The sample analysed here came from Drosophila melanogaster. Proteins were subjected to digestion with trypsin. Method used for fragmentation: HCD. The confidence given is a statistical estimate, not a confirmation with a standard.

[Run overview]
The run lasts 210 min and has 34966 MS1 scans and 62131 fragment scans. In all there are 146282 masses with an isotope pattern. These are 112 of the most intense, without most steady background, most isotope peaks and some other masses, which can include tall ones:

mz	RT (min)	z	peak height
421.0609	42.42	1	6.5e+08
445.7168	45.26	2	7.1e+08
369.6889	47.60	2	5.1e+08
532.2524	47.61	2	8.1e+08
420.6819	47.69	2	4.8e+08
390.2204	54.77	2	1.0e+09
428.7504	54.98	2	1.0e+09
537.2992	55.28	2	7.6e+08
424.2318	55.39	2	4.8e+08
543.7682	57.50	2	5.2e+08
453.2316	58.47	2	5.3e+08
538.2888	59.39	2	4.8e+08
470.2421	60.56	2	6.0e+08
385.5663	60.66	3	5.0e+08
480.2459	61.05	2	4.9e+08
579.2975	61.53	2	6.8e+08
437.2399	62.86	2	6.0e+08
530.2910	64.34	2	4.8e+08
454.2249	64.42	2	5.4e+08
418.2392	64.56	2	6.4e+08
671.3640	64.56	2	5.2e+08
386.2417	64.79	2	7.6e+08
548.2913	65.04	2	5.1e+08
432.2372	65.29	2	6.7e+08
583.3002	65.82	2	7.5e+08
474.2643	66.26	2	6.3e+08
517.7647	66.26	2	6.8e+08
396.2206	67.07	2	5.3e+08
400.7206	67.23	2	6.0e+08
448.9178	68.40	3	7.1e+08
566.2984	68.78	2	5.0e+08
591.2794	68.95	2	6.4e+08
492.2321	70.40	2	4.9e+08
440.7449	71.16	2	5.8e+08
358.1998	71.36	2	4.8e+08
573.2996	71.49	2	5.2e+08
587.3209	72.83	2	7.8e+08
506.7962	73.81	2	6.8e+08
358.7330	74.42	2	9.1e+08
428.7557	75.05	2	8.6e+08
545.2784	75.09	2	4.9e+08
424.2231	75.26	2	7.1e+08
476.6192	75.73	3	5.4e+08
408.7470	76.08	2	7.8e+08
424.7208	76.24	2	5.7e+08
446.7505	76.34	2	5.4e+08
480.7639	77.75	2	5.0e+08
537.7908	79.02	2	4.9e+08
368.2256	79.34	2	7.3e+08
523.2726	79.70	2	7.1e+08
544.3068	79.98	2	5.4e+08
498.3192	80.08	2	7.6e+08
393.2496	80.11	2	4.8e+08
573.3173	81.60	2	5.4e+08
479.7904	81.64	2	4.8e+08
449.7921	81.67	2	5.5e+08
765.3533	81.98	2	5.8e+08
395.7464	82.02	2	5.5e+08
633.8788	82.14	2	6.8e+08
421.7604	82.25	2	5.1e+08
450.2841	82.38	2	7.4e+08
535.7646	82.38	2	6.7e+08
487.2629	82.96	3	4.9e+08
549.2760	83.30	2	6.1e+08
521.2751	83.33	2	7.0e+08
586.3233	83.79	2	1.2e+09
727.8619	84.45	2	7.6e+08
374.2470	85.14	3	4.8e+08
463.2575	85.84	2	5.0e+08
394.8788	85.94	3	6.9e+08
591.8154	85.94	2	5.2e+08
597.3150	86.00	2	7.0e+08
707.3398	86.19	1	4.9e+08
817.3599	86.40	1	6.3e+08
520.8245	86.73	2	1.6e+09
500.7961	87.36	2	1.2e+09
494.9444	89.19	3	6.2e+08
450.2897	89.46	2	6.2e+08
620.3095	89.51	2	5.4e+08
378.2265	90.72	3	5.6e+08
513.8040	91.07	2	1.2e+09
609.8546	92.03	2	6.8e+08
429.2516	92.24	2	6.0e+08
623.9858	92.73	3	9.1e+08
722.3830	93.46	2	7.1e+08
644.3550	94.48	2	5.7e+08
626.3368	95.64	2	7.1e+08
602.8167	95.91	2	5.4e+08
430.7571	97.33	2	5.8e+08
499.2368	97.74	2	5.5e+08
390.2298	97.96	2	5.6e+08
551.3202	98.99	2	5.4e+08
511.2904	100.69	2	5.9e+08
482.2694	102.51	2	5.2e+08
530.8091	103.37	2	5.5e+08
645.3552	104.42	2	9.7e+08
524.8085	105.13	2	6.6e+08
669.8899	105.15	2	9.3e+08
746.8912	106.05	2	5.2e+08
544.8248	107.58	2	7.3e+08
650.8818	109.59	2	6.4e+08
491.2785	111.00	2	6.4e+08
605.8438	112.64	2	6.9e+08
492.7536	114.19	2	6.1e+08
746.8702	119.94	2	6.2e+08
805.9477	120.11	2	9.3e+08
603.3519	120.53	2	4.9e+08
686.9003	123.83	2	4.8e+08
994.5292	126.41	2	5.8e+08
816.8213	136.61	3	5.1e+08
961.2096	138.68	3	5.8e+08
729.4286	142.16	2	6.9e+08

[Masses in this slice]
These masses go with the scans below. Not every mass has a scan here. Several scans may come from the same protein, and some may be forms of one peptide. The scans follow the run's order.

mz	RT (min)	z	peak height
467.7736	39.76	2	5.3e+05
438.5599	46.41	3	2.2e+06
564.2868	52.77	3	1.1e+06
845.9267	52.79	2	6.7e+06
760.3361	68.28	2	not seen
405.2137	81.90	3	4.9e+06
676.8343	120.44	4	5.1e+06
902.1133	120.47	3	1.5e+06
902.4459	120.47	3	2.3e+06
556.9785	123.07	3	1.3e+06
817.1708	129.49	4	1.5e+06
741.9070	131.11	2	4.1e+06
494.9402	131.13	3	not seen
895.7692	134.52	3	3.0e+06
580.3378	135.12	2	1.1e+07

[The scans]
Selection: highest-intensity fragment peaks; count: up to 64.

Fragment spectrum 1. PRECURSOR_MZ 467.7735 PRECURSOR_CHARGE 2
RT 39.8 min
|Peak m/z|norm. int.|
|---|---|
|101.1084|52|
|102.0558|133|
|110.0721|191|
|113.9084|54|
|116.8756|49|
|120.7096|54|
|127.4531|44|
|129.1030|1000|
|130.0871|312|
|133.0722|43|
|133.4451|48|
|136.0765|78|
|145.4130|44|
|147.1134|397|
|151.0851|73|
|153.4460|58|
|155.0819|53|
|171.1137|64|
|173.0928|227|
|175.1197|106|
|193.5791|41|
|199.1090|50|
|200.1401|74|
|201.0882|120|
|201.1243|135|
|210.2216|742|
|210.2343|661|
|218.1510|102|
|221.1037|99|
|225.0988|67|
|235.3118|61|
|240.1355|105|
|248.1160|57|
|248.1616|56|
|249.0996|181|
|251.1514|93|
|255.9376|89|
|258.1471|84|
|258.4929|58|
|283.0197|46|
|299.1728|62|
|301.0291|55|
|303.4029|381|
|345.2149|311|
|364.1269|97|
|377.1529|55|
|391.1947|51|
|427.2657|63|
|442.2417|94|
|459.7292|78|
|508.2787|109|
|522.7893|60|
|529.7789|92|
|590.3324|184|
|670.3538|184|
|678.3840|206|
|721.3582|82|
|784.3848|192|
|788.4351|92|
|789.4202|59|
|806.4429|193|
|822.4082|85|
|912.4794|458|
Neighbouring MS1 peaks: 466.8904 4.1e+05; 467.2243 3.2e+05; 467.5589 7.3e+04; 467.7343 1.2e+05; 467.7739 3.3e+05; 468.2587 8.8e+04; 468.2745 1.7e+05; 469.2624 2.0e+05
Likeliest peptide: KQAVYPTK, 0.99
Protein: GH11824p (POLDIP2, Q9VNC0)
Marked peaks: 129.1030 [y1-18], 147.1134 [y1], 130.0871 [y1-17], 345.2149 [y3], 678.3840 [y6], 806.4429 [y7], 670.3538 [b6-17], 590.3324 [b5], 508.2787 [y4], 240.1355 [b2-17], 788.4351 [b7], 136.0765 [imm Y], 427.2657 [b4], 299.1728 [int. QAV], 789.4202 [y7-17], 248.1616 [y2], 101.1084 [a1]

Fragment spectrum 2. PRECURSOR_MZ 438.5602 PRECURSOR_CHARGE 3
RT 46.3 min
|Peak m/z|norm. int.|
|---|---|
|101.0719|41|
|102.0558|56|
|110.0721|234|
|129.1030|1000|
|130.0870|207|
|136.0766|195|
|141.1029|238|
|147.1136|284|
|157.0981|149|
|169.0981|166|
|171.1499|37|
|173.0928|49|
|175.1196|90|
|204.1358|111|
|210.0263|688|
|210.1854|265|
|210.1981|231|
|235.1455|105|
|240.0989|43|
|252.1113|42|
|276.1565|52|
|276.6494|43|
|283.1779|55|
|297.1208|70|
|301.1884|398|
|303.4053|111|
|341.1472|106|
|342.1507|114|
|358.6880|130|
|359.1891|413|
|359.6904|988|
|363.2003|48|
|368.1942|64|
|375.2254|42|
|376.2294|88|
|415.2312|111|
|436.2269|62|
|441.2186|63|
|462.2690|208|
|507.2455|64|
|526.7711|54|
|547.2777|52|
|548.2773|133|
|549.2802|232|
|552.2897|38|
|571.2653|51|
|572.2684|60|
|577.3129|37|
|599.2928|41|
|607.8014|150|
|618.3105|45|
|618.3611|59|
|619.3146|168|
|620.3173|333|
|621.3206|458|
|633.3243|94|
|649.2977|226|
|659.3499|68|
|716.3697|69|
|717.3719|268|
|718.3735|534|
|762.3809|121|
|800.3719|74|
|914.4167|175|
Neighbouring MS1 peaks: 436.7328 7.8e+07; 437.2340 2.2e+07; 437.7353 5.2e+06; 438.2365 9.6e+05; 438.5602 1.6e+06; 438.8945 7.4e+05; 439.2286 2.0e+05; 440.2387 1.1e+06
Likeliest peptide: VYDRDLHNPGK, 0.99
Protein: GH11824p (POLDIP2, Q9VNC0)
Marked peaks: 129.1030 [y1-18], 301.1884 [y3], 147.1136 [y1], 110.0721 [imm H], 649.2977 [b5], 130.0870 [y1-17], 136.0766 [imm Y], 607.8014 [y10(2+)], 762.3809 [b6], 204.1358 [y2], 415.2312 [y4], 235.1455 [a2], 507.2455 [b8(2+)], 441.2186 [b7-18(2+)], 283.1779 [y3-18], 276.6494 [y5(2+)], 599.2928 [y10-17(2+)], 552.2897 [y5]

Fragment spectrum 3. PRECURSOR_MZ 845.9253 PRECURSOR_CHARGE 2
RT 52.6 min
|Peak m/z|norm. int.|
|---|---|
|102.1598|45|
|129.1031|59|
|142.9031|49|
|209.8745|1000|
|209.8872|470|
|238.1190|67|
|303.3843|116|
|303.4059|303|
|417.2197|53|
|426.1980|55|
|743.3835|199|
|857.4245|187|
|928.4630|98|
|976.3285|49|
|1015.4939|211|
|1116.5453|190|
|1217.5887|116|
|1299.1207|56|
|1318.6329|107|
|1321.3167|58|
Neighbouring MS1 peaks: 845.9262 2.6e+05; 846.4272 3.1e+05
Likeliest peptide: ISATTTTSANPTQQNR, 0.99
Protein: GH11824p (POLDIP2, Q9VNC0)
Marked peaks: 1015.4939 [y9], 743.3835 [y6], 1116.5453 [y10], 857.4245 [y7], 1217.5887 [y11], 1318.6329 [y12], 928.4630 [y8], 417.2197 [y3]

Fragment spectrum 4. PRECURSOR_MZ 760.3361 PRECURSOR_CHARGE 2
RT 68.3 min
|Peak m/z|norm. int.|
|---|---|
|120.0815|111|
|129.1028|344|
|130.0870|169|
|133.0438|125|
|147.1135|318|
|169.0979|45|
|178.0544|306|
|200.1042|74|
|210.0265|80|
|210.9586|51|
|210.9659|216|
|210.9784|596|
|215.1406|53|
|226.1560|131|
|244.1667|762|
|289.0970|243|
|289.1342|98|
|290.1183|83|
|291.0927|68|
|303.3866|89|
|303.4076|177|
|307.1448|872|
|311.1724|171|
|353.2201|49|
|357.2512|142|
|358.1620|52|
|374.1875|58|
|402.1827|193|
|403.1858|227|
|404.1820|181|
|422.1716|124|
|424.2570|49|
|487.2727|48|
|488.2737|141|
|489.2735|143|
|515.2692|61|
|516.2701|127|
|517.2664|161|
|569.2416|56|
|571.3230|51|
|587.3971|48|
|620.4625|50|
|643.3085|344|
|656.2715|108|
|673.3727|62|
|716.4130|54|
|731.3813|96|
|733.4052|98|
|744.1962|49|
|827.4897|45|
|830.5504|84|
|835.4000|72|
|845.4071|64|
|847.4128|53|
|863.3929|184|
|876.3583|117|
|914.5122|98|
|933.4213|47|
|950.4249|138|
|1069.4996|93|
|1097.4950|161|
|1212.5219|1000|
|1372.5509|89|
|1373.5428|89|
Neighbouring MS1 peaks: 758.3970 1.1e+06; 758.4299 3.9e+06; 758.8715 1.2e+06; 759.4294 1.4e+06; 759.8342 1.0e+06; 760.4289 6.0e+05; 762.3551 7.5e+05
Likeliest peptide: LEREDGYSFDC[+57.0215]K as its M+1 isotope, 0.99
Protein: GH11824p (POLDIP2, Q9VNC0)
Marked peaks: 1212.5219 [b10], 307.1448 [y2], 129.1028 [y1-18], 643.3085 [b5], 147.1135 [y1], 863.3929 [b7], 130.0870 [y1-17], 1097.4950 [b9], 950.4249 [b8], 133.0438 [imm C(cam)], 422.1716 [y3], 876.3583 [y7], 120.0815 [imm F], 656.2715 [y5], 289.1342 [y2-18], 1069.4996 [a9], 1373.5428 [b11 13C], 1372.5509 [b11], 290.1183 [y2-17], 835.4000 [a7], 569.2416 [y4], 215.1406 [a2]

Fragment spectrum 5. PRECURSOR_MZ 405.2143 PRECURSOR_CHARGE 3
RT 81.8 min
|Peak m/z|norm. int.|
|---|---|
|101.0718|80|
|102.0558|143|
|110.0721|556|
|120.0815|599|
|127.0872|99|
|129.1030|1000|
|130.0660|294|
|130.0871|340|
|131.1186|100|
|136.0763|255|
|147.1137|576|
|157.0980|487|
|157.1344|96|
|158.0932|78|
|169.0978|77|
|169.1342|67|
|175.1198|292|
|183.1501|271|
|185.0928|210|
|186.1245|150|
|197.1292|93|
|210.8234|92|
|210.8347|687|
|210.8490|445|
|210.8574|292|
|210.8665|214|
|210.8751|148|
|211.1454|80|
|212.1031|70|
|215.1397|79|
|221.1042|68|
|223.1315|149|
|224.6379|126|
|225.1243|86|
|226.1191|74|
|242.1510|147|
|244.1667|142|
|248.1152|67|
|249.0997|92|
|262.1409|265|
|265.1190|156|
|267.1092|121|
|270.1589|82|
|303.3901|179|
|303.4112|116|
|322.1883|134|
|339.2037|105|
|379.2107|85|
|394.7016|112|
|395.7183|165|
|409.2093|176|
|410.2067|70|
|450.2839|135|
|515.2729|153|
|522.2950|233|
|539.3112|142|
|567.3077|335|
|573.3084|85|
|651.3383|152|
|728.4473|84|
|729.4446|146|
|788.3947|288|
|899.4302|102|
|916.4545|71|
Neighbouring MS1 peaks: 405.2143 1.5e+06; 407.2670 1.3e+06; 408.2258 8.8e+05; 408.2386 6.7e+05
Likeliest peptide: SPLQHELFDK, 0.99
Protein: GH11824p (POLDIP2, Q9VNC0)
Marked peaks: 129.1030 [y1-18], 120.0815 [imm F], 147.1137 [y1], 110.0721 [imm H], 157.0980 [a2], 130.0871 [y1-17], 788.3947 [y6], 262.1409 [y2], 522.2950 [y4], 185.0928 [b2], 409.2093 [y3], 515.2729 [y8(2+)], 651.3383 [y5], 102.0558 [imm E], 394.7016 [y6(2+)], 339.2037 [int. PLQ], 899.4302 [y7-17], 379.2107 [int. LQH], 101.0718 [imm Q], 916.4545 [y7]

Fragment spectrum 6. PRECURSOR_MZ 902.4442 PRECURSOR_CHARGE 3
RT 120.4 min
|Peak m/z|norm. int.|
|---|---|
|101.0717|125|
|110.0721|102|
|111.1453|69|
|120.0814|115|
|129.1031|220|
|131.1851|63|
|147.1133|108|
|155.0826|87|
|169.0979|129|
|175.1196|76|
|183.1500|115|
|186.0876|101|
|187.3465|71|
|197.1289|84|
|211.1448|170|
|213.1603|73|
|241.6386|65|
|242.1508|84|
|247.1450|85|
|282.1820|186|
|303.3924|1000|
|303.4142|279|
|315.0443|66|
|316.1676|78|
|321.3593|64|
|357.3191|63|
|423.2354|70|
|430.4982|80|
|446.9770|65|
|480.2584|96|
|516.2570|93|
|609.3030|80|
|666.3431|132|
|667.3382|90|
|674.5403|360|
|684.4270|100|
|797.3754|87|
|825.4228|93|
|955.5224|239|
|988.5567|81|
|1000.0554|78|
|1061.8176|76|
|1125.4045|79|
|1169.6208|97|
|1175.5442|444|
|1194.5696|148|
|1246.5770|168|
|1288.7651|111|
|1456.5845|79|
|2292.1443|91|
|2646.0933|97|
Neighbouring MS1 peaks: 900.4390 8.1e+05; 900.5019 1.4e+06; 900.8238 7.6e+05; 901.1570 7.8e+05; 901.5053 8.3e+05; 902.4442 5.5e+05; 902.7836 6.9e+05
Likeliest peptide: LPAFQYSSHVSLQAPSGHMWGTFR as its M+1 isotope, 0.85; alternatively anything else, 0.15
Protein: GH11824p (POLDIP2, Q9VNC0)
Marked peaks: 1175.5442 [y10], 282.1820 [b3], 211.1448 [b2], 1246.5770 [y11], 666.3431 [y5], 101.0717 [imm Q], 183.1500 [a2], 120.0814 [imm F], 110.0721 [imm H], 480.2584 [y4], 516.2570 [b9(2+)], 797.3754 [y6], 609.3030 [b11(2+)], 316.1676 [int. PAF], 175.1196 [y1], 423.2354 [y3]

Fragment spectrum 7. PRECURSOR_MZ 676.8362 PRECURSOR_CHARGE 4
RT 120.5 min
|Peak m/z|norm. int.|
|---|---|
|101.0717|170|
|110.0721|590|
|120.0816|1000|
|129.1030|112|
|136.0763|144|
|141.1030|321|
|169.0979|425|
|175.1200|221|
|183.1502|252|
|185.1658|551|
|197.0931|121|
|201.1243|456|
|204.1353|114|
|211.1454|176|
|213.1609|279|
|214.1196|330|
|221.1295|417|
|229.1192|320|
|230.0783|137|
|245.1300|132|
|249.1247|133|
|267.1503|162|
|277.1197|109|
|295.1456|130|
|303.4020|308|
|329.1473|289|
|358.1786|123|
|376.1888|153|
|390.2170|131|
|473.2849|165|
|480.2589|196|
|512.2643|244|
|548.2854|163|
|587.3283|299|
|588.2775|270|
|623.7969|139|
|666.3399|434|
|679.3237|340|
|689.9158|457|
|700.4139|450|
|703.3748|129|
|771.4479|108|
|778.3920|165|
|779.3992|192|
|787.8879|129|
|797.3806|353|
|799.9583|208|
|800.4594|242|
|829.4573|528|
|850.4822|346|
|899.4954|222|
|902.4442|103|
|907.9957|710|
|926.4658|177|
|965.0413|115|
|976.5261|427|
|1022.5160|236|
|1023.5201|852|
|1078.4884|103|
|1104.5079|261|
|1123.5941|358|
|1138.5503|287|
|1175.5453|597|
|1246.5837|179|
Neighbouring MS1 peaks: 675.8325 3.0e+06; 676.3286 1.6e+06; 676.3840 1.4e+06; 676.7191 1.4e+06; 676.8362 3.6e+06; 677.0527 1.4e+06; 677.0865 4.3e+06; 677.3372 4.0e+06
Likeliest peptide: LPAFQYSSHVSLQAPSGHMWGTFR, 0.90
Protein: GH11824p (POLDIP2, Q9VNC0)
Marked peaks: 120.0816 [imm F], 1175.5453 [y10], 110.0721 [imm H], 666.3399 [y5], 797.3806 [y6], 1138.5503 [y20(2+)], 588.2775 [y10(2+)], 183.1502 [a2], 175.1200 [y1], 480.2589 [y4], 1246.5837 [y11], 211.1454 [b2], 101.0717 [imm Q], 136.0763 [imm Y], 623.7969 [y11(2+)], 787.8879 [y14(2+)], 1078.4884 [y9]
Further peaks fit a co-eluting peptide: EVFFELNGQLR (2+, m/z 676.36): 229.1192 [b2], 376.1888 [b3], 473.2849 [y4], 587.3283 [y5], 700.4139 [y6], 829.4573 [y7], 976.5261 [y8], 1123.5941 [y9]

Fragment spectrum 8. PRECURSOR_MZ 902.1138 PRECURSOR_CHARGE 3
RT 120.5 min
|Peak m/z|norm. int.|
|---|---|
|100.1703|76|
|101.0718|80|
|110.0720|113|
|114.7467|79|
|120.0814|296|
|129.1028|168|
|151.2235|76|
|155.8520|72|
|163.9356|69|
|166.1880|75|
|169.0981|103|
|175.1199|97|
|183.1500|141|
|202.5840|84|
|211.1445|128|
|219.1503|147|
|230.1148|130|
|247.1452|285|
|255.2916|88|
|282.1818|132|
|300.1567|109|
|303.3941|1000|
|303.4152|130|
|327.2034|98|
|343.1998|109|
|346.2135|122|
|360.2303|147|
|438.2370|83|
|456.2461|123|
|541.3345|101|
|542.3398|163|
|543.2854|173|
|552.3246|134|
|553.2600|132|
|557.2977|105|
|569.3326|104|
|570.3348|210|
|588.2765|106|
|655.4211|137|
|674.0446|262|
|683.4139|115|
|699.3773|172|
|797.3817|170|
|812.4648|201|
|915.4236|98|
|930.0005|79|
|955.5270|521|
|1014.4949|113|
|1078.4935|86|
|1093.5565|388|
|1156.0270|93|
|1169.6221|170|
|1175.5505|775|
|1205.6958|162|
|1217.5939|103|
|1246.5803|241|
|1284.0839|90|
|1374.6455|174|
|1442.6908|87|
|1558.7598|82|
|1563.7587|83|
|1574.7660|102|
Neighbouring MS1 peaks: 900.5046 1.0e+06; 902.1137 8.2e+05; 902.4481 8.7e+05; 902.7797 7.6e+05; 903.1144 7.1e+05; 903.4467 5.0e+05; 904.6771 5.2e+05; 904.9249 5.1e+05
The same neutral mass as scan 7, at another charge and at about the same time. The peaks in common include scan 7's b2, y1, y6, y9, y10, y10(2+) and y11.
Likeliest peptide: LPAFQYSSHVSLQAPSGHMWGTFR, 0.90
Protein: GH11824p (POLDIP2, Q9VNC0)
Marked peaks: 1175.5505 [y10], 120.0814 [imm F], 1246.5803 [y11], 1374.6455 [y12], 797.3817 [y6], 183.1500 [a2], 282.1818 [b3], 211.1445 [b2], 110.0720 [imm H], 588.2765 [y10(2+)], 1217.5939 [b11], 1574.7660 [y14], 175.1199 [y1], 1078.4935 [y9], 101.0718 [imm Q]

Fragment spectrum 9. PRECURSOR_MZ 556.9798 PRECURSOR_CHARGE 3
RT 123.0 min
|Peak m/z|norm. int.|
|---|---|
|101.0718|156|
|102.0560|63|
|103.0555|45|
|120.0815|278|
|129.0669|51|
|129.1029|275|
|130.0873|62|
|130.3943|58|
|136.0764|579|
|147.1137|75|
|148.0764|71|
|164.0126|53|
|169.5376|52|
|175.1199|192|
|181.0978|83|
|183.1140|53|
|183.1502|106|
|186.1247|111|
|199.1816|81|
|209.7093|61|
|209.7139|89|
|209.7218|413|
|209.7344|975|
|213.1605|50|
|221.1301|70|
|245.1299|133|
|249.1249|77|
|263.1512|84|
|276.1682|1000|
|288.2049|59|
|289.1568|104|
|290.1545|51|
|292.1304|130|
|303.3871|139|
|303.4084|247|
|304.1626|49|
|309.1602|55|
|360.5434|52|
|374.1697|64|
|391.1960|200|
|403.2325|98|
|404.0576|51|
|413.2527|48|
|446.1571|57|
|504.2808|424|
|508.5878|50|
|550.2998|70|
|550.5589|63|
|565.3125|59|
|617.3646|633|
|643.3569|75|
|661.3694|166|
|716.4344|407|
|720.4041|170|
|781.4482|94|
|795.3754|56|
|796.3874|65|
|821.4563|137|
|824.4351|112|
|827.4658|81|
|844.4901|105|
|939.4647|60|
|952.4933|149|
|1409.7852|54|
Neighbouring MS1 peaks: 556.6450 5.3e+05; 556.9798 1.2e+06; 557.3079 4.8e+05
Likeliest peptide: GKVQTFYQVLIDTR as its M+1 isotope, 0.99
Protein: GH11824p (POLDIP2, Q9VNC0)
Marked peaks: 276.1682 [y2], 617.3646 [y5], 136.0764 [imm Y], 504.2808 [y4], 716.4344 [y6], 120.0815 [imm F], 391.1960 [y3], 175.1199 [y1], 661.3694 [b6], 101.0718 [imm Q], 952.4933 [b8], 292.1304 [int. YQ], 824.4351 [b7], 186.1247 [b2], 844.4901 [y7], 827.4658 [y7-17], 249.1249 [int. TF], 643.3569 [b6-18], 221.1301 [int. TF-28], 374.1697 [y3-17], 213.1605 [int. VL], 413.2527 [b4]

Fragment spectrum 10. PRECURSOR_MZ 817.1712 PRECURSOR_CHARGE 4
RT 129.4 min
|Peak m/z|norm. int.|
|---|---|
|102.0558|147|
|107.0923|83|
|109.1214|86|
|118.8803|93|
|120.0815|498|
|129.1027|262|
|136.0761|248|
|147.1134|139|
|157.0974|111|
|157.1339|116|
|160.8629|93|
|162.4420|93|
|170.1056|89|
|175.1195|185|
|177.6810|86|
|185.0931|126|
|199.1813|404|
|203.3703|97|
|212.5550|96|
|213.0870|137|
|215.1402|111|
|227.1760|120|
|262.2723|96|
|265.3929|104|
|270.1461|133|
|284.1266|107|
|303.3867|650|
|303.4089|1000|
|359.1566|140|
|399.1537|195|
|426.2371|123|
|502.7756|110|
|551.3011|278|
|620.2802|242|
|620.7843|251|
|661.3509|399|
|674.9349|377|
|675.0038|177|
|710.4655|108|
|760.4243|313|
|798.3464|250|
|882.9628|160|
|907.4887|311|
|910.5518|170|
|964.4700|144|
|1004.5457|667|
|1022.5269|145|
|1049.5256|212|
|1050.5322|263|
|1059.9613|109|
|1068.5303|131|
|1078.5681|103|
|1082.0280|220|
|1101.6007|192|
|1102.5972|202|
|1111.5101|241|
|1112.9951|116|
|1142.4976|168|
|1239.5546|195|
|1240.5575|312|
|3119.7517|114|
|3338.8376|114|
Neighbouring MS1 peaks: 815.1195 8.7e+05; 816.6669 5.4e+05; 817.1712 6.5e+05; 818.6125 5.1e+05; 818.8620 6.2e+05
Likeliest peptide: SPLQHELFDKFLTHAPDADPPFVGQDTLK as its M+2 isotope, 0.90
Protein: GH11824p (POLDIP2, Q9VNC0)
Marked peaks: 1004.5457 [y9], 120.0815 [imm F], 661.3509 [y6], 760.4243 [y7], 907.4887 [y8], 551.3011 [y10(2+)], 129.1027 [y1-18], 1082.0280 [b19(2+)], 1102.5972 [y10 13C], 399.1537 [int. PDAD], 1101.6007 [y10], 882.9628 [b15(2+)], 102.0558 [imm E], 147.1134 [y1], 185.0931 [b2], 426.2371 [b4], 157.0974 [a2], 502.7756 [y9(2+)], 284.1266 [int. APD]

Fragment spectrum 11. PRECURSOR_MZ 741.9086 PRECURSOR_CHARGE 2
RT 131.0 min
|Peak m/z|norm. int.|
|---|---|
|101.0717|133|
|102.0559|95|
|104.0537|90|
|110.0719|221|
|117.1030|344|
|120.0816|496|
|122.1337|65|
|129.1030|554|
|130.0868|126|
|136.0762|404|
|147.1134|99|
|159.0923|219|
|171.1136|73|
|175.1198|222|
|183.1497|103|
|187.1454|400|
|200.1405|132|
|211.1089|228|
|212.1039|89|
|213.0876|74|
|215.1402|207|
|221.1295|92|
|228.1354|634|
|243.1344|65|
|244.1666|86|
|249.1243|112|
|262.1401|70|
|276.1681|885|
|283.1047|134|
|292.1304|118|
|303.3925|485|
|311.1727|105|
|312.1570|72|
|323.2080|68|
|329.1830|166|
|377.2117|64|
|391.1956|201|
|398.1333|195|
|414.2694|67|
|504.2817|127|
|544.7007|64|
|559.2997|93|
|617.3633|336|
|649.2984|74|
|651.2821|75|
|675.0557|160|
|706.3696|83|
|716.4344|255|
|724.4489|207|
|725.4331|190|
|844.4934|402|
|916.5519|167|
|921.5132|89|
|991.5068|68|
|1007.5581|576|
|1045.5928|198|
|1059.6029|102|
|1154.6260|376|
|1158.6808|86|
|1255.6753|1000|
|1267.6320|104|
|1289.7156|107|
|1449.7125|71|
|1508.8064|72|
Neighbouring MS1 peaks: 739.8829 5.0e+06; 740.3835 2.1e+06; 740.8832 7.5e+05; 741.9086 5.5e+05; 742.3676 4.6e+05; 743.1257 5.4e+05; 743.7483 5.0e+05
Likeliest peptide: VQTFYQVLIDTR, 0.99
Protein: GH11824p (POLDIP2, Q9VNC0)
Marked peaks: 1255.6753 [y10], 276.1681 [y2], 228.1354 [b2], 1007.5581 [y8], 120.0816 [imm F], 136.0762 [imm Y], 844.4934 [y7], 1154.6260 [y9], 617.3633 [y5], 716.4344 [y6], 211.1089 [b2-17], 175.1198 [y1], 391.1956 [y3], 329.1830 [b3], 101.0717 [imm Q], 200.1405 [a2], 504.2817 [y4], 292.1304 [int. YQ], 249.1243 [int. TF], 311.1727 [b3-18], 221.1295 [int. TF-28], 312.1570 [b3-17]

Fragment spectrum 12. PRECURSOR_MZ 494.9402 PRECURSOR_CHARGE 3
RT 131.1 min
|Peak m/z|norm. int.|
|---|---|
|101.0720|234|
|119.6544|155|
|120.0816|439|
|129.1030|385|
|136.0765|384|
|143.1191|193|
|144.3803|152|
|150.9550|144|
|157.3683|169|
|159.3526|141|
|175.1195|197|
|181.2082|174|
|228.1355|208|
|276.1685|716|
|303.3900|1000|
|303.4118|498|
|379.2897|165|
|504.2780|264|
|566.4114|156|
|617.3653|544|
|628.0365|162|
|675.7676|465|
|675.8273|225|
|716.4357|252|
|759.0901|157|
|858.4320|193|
The same neutral mass as scan 11, in a different charge state and at about the same time. Recurring here: that scan's b2, y1, y2, y4, y5 and y6.
Likeliest peptide: VQTFYQVLIDTR, 0.99
Protein: GH11824p (POLDIP2, Q9VNC0)
Marked peaks: 276.1685 [y2], 617.3653 [y5], 120.0816 [imm F], 136.0765 [imm Y], 504.2780 [y4], 716.4357 [y6], 101.0720 [imm Q], 228.1355 [b2], 175.1195 [y1]

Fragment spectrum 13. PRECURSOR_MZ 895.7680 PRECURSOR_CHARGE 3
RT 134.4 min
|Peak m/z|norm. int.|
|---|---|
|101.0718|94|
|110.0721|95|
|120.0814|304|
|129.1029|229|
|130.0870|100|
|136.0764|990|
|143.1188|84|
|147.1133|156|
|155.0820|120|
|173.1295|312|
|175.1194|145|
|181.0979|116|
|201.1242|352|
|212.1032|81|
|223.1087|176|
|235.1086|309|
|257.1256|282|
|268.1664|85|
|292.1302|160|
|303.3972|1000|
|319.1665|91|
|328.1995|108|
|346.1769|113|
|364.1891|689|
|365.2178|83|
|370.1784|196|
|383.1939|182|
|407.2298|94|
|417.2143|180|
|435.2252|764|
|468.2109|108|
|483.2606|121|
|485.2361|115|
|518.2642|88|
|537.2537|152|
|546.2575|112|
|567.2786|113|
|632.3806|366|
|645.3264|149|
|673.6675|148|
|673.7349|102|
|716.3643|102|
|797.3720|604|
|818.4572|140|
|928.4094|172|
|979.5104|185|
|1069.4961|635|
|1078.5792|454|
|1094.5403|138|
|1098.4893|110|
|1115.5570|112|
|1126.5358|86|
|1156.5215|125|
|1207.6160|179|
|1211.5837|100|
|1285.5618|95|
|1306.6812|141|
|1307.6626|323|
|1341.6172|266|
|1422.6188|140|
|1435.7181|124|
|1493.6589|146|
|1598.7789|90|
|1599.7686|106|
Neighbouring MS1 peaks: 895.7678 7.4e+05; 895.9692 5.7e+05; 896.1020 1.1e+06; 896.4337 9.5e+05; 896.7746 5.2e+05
Likeliest peptide: SLYAIPGLDYVAHEDIMPYSSSEK, 0.99
Protein: GH11824p (POLDIP2, Q9VNC0)
Marked peaks: 136.0764 [imm Y], 435.2252 [b4], 364.1891 [b3], 1069.4961 [y19(2+)], 797.3720 [y7], 201.1242 [b2], 173.1295 [a2], 235.1086 [int. YA], 129.1029 [y1-18], 383.1939 [int. PGLD], 417.2143 [b4-18], 928.4094 [y8], 147.1133 [y1], 537.2537 [y5], 645.3264 [int. PGLDYV], 1493.6589 [y13], 1422.6188 [y12], 1156.5215 [y10], 155.0820 [int. PG], 346.1769 [b3-18], 546.2575 [int. PGLDY], 130.0870 [y1-17], 1285.5618 [y11], 110.0721 [imm H], 407.2298 [a4], 268.1664 [int. IPG]

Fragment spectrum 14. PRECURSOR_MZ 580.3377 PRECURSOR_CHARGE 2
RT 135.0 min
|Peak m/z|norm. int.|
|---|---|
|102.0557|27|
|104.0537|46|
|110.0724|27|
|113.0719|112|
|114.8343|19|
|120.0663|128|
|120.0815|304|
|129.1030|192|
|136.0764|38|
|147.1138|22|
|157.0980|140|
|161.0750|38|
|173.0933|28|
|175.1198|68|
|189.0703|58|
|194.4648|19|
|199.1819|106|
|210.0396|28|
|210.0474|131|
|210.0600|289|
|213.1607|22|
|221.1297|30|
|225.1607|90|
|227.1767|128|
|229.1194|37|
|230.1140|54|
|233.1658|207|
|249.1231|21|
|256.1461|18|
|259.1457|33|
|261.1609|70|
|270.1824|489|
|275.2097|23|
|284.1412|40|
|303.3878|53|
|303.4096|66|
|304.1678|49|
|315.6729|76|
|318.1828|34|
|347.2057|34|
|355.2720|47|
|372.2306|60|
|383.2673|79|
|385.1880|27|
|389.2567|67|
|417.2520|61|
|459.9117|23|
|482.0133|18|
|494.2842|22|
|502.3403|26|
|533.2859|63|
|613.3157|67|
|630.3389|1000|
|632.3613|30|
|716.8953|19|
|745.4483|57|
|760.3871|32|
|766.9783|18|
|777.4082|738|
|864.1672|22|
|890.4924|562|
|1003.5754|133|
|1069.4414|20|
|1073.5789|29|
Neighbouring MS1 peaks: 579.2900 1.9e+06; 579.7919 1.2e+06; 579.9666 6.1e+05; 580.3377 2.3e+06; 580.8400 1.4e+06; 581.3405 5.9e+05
Likeliest peptide: GVILFPWTAR, 0.99
Protein: GH11824p (POLDIP2, Q9VNC0)
Marked peaks: 630.3389 [y5], 777.4082 [y6], 890.4924 [y7], 270.1824 [b3], 120.0815 [imm F], 233.1658 [int. LF-28], 129.1030 [a2], 157.0980 [b2], 1003.5754 [y8], 227.1767 [int. IL], 199.1819 [int. IL-28], 383.2673 [b4], 315.6729 [y5(2+)], 261.1609 [int. LF], 175.1198 [y1], 613.3157 [y5-17], 533.2859 [y4], 355.2720 [a4], 284.1412 [int. PW], 347.2057 [y3], 760.3871 [y6-17], 173.0933 [int. TA], 385.1880 [int. PWT], 213.1607 [int. VI], 256.1461 [int. PW-28]

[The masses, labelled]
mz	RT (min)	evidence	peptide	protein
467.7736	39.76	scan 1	KQAVYPTK	POLDIP2
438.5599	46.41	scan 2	VYDRDLHNPGK	POLDIP2
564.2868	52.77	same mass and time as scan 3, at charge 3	ISATTTTSANPTQQNR	POLDIP2
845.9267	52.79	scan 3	ISATTTTSANPTQQNR	POLDIP2
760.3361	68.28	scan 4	LEREDGYSFDC[+57.0215]K as its M+1 isotope	POLDIP2
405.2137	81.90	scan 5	SPLQHELFDK	POLDIP2
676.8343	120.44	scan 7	LPAFQYSSHVSLQAPSGHMWGTFR	POLDIP2
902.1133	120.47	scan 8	LPAFQYSSHVSLQAPSGHMWGTFR	POLDIP2
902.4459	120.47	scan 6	LPAFQYSSHVSLQAPSGHMWGTFR as its M+1 isotope	POLDIP2
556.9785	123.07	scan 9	GKVQTFYQVLIDTR as its M+1 isotope	POLDIP2
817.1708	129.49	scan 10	SPLQHELFDKFLTHAPDADPPFVGQDTLK as its M+2 isotope	POLDIP2
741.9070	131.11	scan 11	VQTFYQVLIDTR	POLDIP2
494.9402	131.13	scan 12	VQTFYQVLIDTR	POLDIP2
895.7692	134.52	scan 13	SLYAIPGLDYVAHEDIMPYSSSEK	POLDIP2
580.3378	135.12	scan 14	GVILFPWTAR	POLDIP2

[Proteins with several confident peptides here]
- Scans 1, 2, 3, 4, 5, 6, 7, 8, 9, 10, 11, 12, 13 and 14: 11 peptides of GH11824p (POLDIP2, Q9VNC0). These scans cover residues 30-37, 67-103, 161-174, 197-249 and 343-378 of its 410 residues.